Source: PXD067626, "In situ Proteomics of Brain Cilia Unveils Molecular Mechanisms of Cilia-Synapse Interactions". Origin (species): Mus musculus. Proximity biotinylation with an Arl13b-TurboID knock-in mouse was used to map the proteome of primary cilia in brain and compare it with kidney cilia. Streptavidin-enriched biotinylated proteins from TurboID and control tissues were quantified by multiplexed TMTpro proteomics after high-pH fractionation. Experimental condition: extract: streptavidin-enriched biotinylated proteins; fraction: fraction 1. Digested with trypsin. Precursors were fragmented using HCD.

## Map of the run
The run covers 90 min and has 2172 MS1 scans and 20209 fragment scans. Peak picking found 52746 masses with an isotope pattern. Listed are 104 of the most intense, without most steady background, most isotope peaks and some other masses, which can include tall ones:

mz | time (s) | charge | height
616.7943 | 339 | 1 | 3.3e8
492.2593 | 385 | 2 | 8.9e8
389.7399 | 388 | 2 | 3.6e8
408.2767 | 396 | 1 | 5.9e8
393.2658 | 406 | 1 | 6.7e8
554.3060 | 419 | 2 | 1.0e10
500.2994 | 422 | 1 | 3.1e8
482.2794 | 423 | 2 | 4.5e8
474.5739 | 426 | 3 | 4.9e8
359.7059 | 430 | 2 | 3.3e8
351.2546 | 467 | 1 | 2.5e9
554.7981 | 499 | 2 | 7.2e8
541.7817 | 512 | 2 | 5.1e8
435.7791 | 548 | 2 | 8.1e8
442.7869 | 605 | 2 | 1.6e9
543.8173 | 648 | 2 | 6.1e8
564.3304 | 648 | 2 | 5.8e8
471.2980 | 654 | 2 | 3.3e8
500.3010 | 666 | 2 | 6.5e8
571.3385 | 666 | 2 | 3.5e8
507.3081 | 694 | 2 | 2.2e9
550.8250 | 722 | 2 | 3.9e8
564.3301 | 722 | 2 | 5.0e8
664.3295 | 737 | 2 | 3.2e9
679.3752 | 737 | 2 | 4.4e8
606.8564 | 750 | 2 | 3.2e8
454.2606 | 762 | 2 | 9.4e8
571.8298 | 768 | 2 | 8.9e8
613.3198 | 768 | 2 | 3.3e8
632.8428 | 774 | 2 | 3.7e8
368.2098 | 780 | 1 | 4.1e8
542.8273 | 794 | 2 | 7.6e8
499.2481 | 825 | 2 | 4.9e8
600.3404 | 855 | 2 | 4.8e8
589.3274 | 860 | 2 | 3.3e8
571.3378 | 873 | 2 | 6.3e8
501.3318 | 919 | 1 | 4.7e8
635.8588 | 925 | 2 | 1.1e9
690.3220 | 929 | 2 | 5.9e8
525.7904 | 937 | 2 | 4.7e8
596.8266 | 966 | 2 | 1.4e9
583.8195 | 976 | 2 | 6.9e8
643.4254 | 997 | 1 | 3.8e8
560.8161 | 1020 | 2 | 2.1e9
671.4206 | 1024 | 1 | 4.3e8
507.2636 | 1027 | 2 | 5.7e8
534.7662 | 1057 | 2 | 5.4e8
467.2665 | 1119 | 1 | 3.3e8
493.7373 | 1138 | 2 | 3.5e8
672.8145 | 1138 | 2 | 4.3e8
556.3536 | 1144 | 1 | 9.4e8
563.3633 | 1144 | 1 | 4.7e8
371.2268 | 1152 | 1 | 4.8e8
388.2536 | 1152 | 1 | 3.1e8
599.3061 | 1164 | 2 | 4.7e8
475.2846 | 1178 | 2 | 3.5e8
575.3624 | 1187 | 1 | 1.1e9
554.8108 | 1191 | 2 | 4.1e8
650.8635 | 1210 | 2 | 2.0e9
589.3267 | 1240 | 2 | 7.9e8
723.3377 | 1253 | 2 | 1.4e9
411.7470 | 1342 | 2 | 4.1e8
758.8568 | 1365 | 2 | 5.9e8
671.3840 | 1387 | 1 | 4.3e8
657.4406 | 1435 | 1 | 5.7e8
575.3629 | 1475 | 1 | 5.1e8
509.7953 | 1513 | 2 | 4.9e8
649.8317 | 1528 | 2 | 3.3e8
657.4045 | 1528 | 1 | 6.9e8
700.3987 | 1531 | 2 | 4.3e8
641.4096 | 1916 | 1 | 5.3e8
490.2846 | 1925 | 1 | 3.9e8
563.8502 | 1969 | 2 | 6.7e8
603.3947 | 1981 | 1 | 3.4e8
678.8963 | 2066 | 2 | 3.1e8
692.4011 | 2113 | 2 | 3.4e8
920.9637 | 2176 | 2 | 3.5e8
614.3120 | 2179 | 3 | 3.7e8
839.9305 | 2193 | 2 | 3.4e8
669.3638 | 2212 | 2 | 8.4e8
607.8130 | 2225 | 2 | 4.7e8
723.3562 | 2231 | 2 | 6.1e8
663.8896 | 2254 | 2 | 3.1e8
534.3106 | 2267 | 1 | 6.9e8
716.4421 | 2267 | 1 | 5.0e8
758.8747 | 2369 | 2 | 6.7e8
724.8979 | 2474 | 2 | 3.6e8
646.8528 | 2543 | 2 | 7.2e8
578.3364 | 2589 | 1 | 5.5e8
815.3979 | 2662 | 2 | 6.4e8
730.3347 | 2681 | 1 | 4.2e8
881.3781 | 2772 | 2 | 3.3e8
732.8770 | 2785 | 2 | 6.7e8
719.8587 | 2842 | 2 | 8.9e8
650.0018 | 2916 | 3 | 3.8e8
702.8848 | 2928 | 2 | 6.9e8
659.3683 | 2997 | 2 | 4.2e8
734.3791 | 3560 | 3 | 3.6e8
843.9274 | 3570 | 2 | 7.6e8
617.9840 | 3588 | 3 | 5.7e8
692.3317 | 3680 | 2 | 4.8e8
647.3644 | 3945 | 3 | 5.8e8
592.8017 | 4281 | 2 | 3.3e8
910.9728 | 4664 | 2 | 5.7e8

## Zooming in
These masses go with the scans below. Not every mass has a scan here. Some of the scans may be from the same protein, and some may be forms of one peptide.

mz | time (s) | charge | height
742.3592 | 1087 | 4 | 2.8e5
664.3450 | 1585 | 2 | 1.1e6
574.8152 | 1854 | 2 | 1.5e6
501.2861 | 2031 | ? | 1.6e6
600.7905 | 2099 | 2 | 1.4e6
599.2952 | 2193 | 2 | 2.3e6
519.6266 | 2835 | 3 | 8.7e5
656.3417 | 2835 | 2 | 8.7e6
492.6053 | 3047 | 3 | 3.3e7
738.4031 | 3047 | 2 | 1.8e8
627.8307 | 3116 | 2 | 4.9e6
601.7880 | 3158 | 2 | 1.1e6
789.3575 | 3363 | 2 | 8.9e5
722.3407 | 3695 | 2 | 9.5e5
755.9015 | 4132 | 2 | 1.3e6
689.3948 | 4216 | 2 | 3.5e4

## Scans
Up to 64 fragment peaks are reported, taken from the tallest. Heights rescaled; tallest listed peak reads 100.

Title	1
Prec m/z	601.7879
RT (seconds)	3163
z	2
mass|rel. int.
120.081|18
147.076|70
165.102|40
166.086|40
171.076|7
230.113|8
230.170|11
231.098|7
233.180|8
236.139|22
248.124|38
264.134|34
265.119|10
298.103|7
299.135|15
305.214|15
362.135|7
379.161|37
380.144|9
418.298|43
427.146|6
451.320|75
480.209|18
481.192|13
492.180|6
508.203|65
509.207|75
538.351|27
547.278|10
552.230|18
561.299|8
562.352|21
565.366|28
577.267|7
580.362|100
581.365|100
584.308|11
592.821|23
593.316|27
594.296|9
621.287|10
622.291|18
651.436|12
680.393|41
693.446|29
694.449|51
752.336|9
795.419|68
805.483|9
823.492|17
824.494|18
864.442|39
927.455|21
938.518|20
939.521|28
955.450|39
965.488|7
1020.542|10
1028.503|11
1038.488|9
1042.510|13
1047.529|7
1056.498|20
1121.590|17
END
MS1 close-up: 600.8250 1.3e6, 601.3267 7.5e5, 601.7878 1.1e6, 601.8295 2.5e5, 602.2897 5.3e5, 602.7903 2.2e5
Assigned peaks:
147.076,y(1)
248.124,y(2)
418.298,b(1)
565.366,b(2)
680.393,b(3)
795.419,b(4)
955.450,b(5)
1056.498,b(6)
230.113,y(2)-H2O
231.098,y(2)-NH3
1038.488,b(6)-H2O
927.455,a(5)
1028.503,a(6)
120.081,imm. F
305.214,tag ion
Leading candidate: [TMTpro]-LFDDC[Carbamidomethyl]TQ, probability 0.99

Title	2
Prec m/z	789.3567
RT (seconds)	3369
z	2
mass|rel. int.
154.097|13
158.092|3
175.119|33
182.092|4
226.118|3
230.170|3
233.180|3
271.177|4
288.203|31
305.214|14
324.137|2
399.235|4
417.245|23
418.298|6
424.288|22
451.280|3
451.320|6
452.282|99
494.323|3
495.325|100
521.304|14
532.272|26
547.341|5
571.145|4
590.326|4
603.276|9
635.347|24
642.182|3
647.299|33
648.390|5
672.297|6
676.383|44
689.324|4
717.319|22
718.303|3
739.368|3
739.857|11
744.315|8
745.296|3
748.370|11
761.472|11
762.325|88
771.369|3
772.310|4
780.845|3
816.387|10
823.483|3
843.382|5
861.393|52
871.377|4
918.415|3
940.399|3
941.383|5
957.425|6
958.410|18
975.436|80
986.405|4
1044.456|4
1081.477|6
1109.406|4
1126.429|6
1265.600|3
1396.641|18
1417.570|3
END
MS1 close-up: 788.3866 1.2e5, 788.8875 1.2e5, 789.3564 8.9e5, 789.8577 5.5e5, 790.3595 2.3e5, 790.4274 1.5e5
Assigned peaks:
175.119,y(1)
288.203,y(2)
417.245,y(3)
532.272,y(4)
647.299,y(5)
762.325,y(6)
861.393,y(7)
975.436,y(8)
1126.429,y(9)
452.282,b(1)
603.276,b(2)
717.319,b(3)
816.387,b(4)
158.092,y(1)-NH3
271.177,y(2)-NH3
399.235,y(3)-H2O
744.315,y(6)-H2O
745.296,y(6)-NH3
843.382,y(7)-H2O
957.425,y(8)-H2O
958.410,y(8)-NH3
1109.406,y(9)-NH3
424.288,a(1)
689.324,a(3)
780.845,precursor-NH3 2+
305.214,tag ion
Leading candidate: [TMTpro]-FC[Trioxidation]NVDDDELR, probability 0.90

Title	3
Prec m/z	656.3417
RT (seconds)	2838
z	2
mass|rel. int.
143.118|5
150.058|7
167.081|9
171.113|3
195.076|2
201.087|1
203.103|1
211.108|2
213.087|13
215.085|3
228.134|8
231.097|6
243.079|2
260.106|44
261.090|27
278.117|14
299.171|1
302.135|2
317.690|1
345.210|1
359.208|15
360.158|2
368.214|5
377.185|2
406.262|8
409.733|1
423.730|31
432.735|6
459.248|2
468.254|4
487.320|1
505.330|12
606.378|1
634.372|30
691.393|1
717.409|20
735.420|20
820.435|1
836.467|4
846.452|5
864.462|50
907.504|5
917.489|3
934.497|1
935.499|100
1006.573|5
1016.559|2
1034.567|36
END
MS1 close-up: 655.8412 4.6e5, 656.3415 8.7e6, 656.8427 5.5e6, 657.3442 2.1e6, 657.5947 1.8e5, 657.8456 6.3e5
Assigned peaks:
150.058,y(1)
278.117,y(2)
377.185,y(3)
406.262,b(1)
505.330,b(2)
634.372,b(3)
735.420,b(4)
864.462,b(5)
935.499,b(6)
1034.567,b(7)
260.106,y(2)-H2O
261.090,y(2)-NH3
360.158,y(3)-NH3
487.320,b(2)-H2O
717.409,b(4)-H2O
846.452,b(5)-H2O
917.489,b(6)-H2O
1016.559,b(7)-H2O
606.378,a(3)
836.467,a(5)
907.504,a(6)
1006.573,a(7)
143.118,AV-CO internal
171.113,AV internal
201.087,EA internal
203.103,ET-CO internal
213.087,ET-H2O internal
228.134,VQ internal
231.097,ET internal
299.171,AVQ internal
302.135,TEA internal
Leading candidate: [TMTpro]-TVETEAVQM, probability 0.99

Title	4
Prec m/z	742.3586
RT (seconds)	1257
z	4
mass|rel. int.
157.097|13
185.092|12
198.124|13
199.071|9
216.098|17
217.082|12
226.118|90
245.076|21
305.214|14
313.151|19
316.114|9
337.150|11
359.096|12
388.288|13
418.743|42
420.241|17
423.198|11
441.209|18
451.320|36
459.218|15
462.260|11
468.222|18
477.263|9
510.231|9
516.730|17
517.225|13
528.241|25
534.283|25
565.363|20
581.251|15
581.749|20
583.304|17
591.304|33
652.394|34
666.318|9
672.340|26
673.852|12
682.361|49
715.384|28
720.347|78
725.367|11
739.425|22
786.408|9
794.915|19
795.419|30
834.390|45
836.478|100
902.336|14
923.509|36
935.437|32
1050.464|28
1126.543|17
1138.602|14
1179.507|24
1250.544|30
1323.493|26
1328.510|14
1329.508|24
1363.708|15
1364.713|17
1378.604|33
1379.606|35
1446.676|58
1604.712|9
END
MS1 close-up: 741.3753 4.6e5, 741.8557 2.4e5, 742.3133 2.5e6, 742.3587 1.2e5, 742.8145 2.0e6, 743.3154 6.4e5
Assigned peaks:
451.320,y(1)
565.363,y(2)
652.394,y(3)
739.425,y(4)
836.478,y(5)
418.743,y(5) 2+
923.509,y(6)
462.260,y(6) 2+
1138.602,y(8)
1363.708,y(10)
682.361,y(10) 2+
794.915,y(12) 2+
420.241,b(1)
477.263,b(2)
534.283,b(3)
591.304,b(4)
720.347,b(5)
834.390,b(6)
935.437,b(7)
1050.464,b(8)
1179.507,b(9)
1250.544,b(10)
1378.604,b(11)
673.852,y(10)-NH3 2+
786.408,y(12)-NH3 2+
157.097,SP-CO internal
185.092,SP internal
198.124,QP-CO internal
199.071,TD-H2O internal
216.098,NT internal
217.082,TD internal
226.118,QP internal
245.076,DE internal
313.151,PQS internal
316.114,DEA internal
441.209,QPQS internal
528.241,PQSQS internal
666.318,PQPQSQ internal
305.214,tag ion
795.419,y(12) 2+ 13C
1364.713,y(10) 13C
1379.606,b(11) 13C
Leading candidate: [TMTpro]-DGGGENTDEAQPQPQSQSPSSNK[TMTpro], probability 0.99

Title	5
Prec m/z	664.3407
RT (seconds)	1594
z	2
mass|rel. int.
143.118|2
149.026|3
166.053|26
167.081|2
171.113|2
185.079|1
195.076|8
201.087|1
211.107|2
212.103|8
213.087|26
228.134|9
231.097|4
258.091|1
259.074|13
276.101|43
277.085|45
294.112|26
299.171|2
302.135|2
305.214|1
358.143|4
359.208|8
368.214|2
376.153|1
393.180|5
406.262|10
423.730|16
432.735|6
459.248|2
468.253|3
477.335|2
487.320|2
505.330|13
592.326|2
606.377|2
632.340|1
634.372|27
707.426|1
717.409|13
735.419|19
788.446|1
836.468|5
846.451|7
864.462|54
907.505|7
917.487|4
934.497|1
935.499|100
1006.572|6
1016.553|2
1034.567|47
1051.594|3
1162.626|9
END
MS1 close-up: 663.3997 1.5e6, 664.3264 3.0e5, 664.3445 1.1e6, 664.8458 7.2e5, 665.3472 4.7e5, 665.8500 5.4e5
Relative to scan 3, this peptide measures about 16.00 Da heavier. Shared peaks include that scan's b(1), b(2), b(3), b(4), b(5), b(6) and b(7). Shifted by that mass: scan 3's y(1) to 166.053, y(2) to 294.112, y(3) to 393.180.
Assigned peaks:
166.053,y(1)
294.112,y(2)
393.180,y(3)
406.262,b(1)
505.330,b(2)
634.372,b(3)
735.419,b(4)
864.462,b(5)
935.499,b(6)
1034.567,b(7)
1162.626,b(8)
276.101,y(2)-H2O
277.085,y(2)-NH3
376.153,y(3)-NH3
487.320,b(2)-H2O
717.409,b(4)-H2O
846.451,b(5)-H2O
917.487,b(6)-H2O
1016.553,b(7)-H2O
477.335,a(2)
606.377,a(3)
707.426,a(4)
836.468,a(5)
907.505,a(6)
1006.572,a(7)
632.340,precursor-CH4SO 2+
143.118,AV-CO internal
171.113,AV internal
201.087,EA internal
213.087,ET-H2O internal
228.134,VQ internal
231.097,ET internal
299.171,AVQ internal
302.135,TEA internal
305.214,tag ion
Leading candidate: [TMTpro]-TVETEAVQM[Oxidation], probability 0.99

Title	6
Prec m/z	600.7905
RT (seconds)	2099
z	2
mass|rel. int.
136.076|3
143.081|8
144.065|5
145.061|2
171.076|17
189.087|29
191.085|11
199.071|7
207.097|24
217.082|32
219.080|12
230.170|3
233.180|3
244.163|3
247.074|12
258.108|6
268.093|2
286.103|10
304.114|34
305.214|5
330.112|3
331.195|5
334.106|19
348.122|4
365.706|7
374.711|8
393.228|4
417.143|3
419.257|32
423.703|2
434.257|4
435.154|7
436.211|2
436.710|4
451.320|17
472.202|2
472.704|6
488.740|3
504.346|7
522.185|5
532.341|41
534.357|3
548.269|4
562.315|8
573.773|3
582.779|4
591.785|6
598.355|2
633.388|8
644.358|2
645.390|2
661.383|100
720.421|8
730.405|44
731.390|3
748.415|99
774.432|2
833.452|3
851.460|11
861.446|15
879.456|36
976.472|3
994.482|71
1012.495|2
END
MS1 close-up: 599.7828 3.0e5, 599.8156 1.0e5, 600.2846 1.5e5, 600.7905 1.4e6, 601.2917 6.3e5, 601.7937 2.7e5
Assigned peaks:
207.097,y(2)
419.257,b(1)
532.341,b(2)
661.383,b(3)
748.415,b(4)
879.456,b(5)
994.482,b(6)
189.087,y(2)-H2O
304.114,y(3)-H2O
435.154,y(4)-H2O
522.185,y(5)-H2O
644.358,b(3)-NH3
730.405,b(4)-H2O
731.390,b(4)-NH3
861.446,b(5)-H2O
976.472,b(6)-H2O
504.346,a(2)
633.388,a(3)
720.421,a(4)
851.460,a(5)
591.785,precursor-H2O 2+
191.085,SM-CO internal
199.071,ES-H2O internal
217.082,ES internal
219.080,SM internal
247.074,MD internal
330.112,ESM-H2O internal
334.106,SMD internal
348.122,ESM internal
305.214,tag ion
Leading candidate: [TMTpro]-NLESMDTS, probability 0.99

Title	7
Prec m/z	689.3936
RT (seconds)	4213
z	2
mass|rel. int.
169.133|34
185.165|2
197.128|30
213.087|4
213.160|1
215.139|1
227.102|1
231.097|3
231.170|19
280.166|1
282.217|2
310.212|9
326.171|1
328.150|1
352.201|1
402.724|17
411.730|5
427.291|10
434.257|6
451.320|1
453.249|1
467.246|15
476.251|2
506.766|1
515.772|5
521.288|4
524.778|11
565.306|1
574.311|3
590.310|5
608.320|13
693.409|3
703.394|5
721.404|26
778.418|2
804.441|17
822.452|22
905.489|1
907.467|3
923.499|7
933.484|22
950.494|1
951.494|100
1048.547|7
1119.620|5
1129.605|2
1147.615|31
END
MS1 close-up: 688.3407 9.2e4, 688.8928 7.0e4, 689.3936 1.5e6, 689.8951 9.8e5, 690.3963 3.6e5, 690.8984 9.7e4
Assigned peaks:
231.170,y(2)
427.291,y(4)
434.257,b(1)
521.288,b(2)
608.320,b(3)
721.404,b(4)
822.452,b(5)
951.494,b(6)
1048.547,b(7)
1147.615,b(8)
213.160,y(2)-H2O
590.310,b(3)-H2O
703.394,b(4)-H2O
804.441,b(5)-H2O
933.484,b(6)-H2O
1129.605,b(8)-H2O
693.409,a(4)
923.499,a(6)
1119.620,a(8)
169.133,PV-CO internal
197.128,PV internal
213.087,TE-H2O internal
215.139,LT internal
227.102,EP internal
231.097,TE internal
310.212,PVI internal
326.171,EPV internal
328.150,TEP internal
Leading candidate: [TMTpro]-ESSLTEPVIV, probability 0.99

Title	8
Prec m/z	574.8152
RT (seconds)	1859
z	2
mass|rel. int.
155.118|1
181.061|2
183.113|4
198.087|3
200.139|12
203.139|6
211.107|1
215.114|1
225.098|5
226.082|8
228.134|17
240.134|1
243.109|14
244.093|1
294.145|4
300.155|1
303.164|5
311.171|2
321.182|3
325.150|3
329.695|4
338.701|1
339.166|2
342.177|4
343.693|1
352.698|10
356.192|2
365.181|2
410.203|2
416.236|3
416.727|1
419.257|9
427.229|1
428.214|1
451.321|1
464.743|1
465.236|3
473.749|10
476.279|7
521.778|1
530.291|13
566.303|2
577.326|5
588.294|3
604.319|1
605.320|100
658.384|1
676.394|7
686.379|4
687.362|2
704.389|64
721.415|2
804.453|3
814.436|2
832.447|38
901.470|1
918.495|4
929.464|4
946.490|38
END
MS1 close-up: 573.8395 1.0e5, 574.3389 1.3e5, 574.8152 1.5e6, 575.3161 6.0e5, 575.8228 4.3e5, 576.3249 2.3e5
Assigned peaks:
203.139,y(2)
419.257,b(1)
476.279,b(2)
605.320,b(3)
704.389,b(4)
832.447,b(5)
946.490,b(6)
300.155,y(3)-NH3
427.229,y(4)-H2O
428.214,y(4)-NH3
588.294,b(3)-NH3
686.379,b(4)-H2O
687.362,b(4)-NH3
814.436,b(5)-H2O
929.464,b(6)-NH3
577.326,a(3)
676.394,a(4)
804.453,a(5)
918.495,a(6)
566.303,precursor-NH3 2+
200.139,VQ-CO internal
215.114,QN-CO internal
228.134,VQ internal
243.109,QN internal
342.177,VQN internal
356.192,QNL internal
Leading candidate: [TMTpro]-NGEVQNLA, probability 0.99

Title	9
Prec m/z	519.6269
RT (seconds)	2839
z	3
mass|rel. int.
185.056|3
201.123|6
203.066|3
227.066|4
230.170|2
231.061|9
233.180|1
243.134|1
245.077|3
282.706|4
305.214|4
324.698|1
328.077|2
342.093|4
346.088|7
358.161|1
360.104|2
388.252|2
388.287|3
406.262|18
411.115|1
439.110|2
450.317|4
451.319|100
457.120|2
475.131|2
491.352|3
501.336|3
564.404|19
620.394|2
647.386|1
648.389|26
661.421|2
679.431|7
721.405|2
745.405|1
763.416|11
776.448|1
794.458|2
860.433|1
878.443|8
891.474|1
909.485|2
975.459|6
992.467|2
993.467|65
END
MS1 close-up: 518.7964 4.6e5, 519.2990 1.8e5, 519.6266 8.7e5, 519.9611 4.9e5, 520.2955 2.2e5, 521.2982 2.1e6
Assigned peaks:
451.319,y(1)
564.404,y(2)
282.706,y(2) 2+
679.431,y(3)
794.458,y(4)
909.485,y(5)
406.262,b(1)
648.389,b(3)
763.416,b(4)
878.443,b(5)
993.467,b(6)
661.421,y(3)-H2O
776.448,y(4)-H2O
891.474,y(5)-H2O
501.336,b(2)-H2O
745.405,b(4)-H2O
860.433,b(5)-H2O
975.459,b(6)-H2O
491.352,a(2)
620.394,a(3)
203.066,DD-CO internal
227.066,ED-H2O internal
231.061,DD internal
243.134,IE internal
245.077,ED internal
342.093,EDD-H2O internal
346.088,DDD internal
358.161,IED internal
360.104,EDD internal
475.131,EDDD internal
305.214,tag ion
Leading candidate: [TMTpro]-TIEDDDLK[TMTpro], probability 0.99

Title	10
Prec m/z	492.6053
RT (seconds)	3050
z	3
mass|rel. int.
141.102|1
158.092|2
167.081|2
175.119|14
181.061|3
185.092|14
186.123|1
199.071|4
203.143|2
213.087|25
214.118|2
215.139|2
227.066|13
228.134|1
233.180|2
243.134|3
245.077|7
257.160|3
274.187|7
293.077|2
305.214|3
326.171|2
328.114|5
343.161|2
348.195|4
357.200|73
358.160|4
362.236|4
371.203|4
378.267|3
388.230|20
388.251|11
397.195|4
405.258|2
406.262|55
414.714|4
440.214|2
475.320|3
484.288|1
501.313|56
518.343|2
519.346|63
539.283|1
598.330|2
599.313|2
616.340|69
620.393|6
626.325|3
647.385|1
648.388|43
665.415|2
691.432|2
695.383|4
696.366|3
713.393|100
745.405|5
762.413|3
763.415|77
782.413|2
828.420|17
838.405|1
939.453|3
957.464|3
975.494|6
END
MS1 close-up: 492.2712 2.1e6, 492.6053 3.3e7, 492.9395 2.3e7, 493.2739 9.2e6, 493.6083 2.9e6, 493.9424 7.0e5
Assigned peaks:
175.119,y(1)
274.187,y(2)
388.230,y(3)
501.313,y(4)
616.340,y(5)
713.393,y(6)
357.200,y(6) 2+
828.420,y(7)
414.714,y(7) 2+
957.464,y(8)
406.262,b(1)
519.346,b(2)
648.388,b(3)
763.415,b(4)
975.494,b(6)
158.092,y(1)-NH3
257.160,y(2)-NH3
371.203,y(3)-NH3
484.288,y(4)-NH3
598.330,y(5)-H2O
599.313,y(5)-NH3
695.383,y(6)-H2O
696.366,y(6)-NH3
348.195,y(6)-H2O 2+
939.453,y(8)-H2O
745.405,b(4)-H2O
378.267,a(1)
620.393,a(3)
185.092,DP-CO internal
186.123,NV-CO internal
213.087,DP internal
214.118,NV internal
215.139,LE-CO internal
227.066,ED-H2O internal
228.134,LN internal
243.134,LE internal
245.077,ED internal
326.171,PDL internal
328.114,DPD internal
343.161,DLN internal
358.160,LED internal
440.214,PDLN internal
539.283,PDLNV internal
305.214,tag ion
Leading candidate: [TMTpro]-TLEDPDLNVR, probability 0.99

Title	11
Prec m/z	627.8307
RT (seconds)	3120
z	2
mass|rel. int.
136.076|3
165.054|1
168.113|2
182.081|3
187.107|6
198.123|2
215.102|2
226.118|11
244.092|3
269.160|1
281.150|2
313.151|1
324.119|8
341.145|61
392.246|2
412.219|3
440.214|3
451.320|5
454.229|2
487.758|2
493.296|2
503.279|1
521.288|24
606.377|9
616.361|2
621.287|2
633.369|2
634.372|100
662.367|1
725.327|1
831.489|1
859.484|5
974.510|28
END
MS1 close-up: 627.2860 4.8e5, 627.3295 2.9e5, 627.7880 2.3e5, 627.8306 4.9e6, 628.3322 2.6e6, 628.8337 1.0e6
Assigned peaks:
182.081,y(1)
281.150,y(2)
621.287,y(5)
392.246,b(1)
521.288,b(2)
634.372,b(3)
859.484,b(5)
974.510,b(6)
503.279,b(2)-H2O
616.361,b(3)-H2O
493.296,a(2)
606.377,a(3)
831.489,a(5)
187.107,DV-CO internal
198.123,PQ-CO internal
215.102,DV internal
226.118,PQ internal
244.092,QD internal
341.145,PQD internal
440.214,PQDV internal
454.229,LPQD internal
136.076,imm. Y
Leading candidate: [TMTpro]-SELPQDVY, probability 0.99

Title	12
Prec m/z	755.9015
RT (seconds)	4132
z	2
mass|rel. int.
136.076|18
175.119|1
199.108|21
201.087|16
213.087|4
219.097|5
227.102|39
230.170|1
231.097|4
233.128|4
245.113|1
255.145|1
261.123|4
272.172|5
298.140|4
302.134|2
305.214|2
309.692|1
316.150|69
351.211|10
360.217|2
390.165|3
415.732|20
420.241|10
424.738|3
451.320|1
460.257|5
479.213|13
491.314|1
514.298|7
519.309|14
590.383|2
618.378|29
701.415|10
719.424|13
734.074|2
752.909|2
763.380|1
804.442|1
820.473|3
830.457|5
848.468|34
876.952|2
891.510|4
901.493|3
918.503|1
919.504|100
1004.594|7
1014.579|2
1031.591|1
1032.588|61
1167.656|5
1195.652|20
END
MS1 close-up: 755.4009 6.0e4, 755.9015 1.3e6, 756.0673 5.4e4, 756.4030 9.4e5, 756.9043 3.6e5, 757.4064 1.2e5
Assigned peaks:
219.097,y(2)
316.150,y(3)
479.213,y(4)
420.241,b(1)
519.309,b(2)
618.378,b(3)
719.424,b(4)
848.468,b(5)
919.504,b(6)
1032.588,b(7)
1195.652,b(8)
201.087,y(2)-H2O
298.140,y(3)-H2O
701.415,b(4)-H2O
830.457,b(5)-H2O
901.493,b(6)-H2O
1014.579,b(7)-H2O
491.314,a(2)
590.383,a(3)
820.473,a(5)
891.510,a(6)
1004.594,a(7)
1167.656,a(8)
199.108,PE-CO internal
213.087,TE-H2O internal
227.102,PE internal
231.097,TE internal
233.128,YP-CO internal
261.123,YP internal
302.134,TEA internal
390.165,YPE internal
136.076,imm. Y
305.214,tag ion
Leading candidate: [TMTpro]-DVVTEAIYPEA, probability 0.99

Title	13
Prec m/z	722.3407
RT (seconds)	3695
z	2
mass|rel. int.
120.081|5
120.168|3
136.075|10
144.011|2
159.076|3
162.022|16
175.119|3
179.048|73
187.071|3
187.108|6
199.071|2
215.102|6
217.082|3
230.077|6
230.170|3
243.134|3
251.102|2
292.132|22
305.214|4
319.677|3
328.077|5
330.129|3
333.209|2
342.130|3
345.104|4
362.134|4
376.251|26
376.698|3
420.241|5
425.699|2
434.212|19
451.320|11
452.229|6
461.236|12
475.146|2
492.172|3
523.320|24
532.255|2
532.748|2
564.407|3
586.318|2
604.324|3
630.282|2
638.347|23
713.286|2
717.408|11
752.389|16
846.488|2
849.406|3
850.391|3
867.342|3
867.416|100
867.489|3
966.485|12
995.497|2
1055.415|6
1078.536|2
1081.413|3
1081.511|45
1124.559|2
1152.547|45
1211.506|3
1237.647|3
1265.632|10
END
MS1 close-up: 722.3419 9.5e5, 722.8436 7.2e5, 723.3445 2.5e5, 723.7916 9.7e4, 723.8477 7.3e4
Assigned peaks:
179.048,y(1)
292.132,y(2)
376.251,b(1)
523.320,b(2)
638.347,b(3)
752.389,b(4)
867.416,b(5)
966.485,b(6)
1081.511,b(7)
1152.547,b(8)
1265.632,b(9)
849.406,b(5)-H2O
850.391,b(5)-NH3
1124.559,a(8)
159.076,DA-CO internal
187.071,DA internal
187.108,DV-CO internal
215.102,DV internal
230.077,DN internal
330.129,DVD internal
345.104,DND internal
492.172,FDND internal
120.081,imm. F
305.214,tag ion
Leading candidate: [TMTpro]-AFDNDVDALC[Carbamidomethyl], probability 0.99

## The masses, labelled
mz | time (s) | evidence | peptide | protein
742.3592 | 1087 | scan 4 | [TMTpro]-DGGGENTDEAQPQPQSQSPSSNK[TMTpro] | Ppp2r5d
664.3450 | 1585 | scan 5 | [TMTpro]-TVETEAVQM[Oxidation] | Ppp2r5d
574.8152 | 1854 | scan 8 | [TMTpro]-NGEVQNLA | Cand1
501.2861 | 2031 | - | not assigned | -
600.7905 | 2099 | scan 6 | [TMTpro]-NLESMDTS | Cand1
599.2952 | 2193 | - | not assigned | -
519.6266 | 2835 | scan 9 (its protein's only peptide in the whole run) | [TMTpro]-TIEDDDLK[TMTpro] | Ppm1h (rests on one peptide)
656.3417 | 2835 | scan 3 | [TMTpro]-TVETEAVQM | Ppp2r5d
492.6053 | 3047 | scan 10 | [TMTpro]-TLEDPDLNVR | Cand1
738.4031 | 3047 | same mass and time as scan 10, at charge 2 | [TMTpro]-TLEDPDLNVR | Cand1
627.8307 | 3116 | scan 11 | [TMTpro]-SELPQDVY | Ppp2r5d
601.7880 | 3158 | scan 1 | [TMTpro]-LFDDC[Carbamidomethyl]TQ | Ppp2r5d
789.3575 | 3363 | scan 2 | [TMTpro]-FC[Trioxidation]NVDDDELR | Cand1
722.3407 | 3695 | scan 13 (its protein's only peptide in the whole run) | [TMTpro]-AFDNDVDALC[Carbamidomethyl] | Pccb (rests on one peptide)
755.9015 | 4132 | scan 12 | [TMTpro]-DVVTEAIYPEA | Ppp2r5d
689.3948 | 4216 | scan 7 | [TMTpro]-ESSLTEPVIV | Ppp2r5d

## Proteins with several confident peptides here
- Scans 1, 3, 4, 5, 7, 11 and 12: 6 peptides of Serine/threonine-protein phosphatase 2A 56 kDa regulatory subunit (Ppp2r5d, Q7TNL5). These scans cover residues 28-50, 154-164, 347-356, 473-479, 543-551 and 566-573 of its 595 residues.
- Scans 2, 6, 8 and 10: 4 peptides of Cullin-associated NEDD8-dissociated protein 1 (Cand1, Q6ZQ38). These scans cover residues 61-68, 263-272, 1014-1023 and 1223-1230 of its 1230 residues.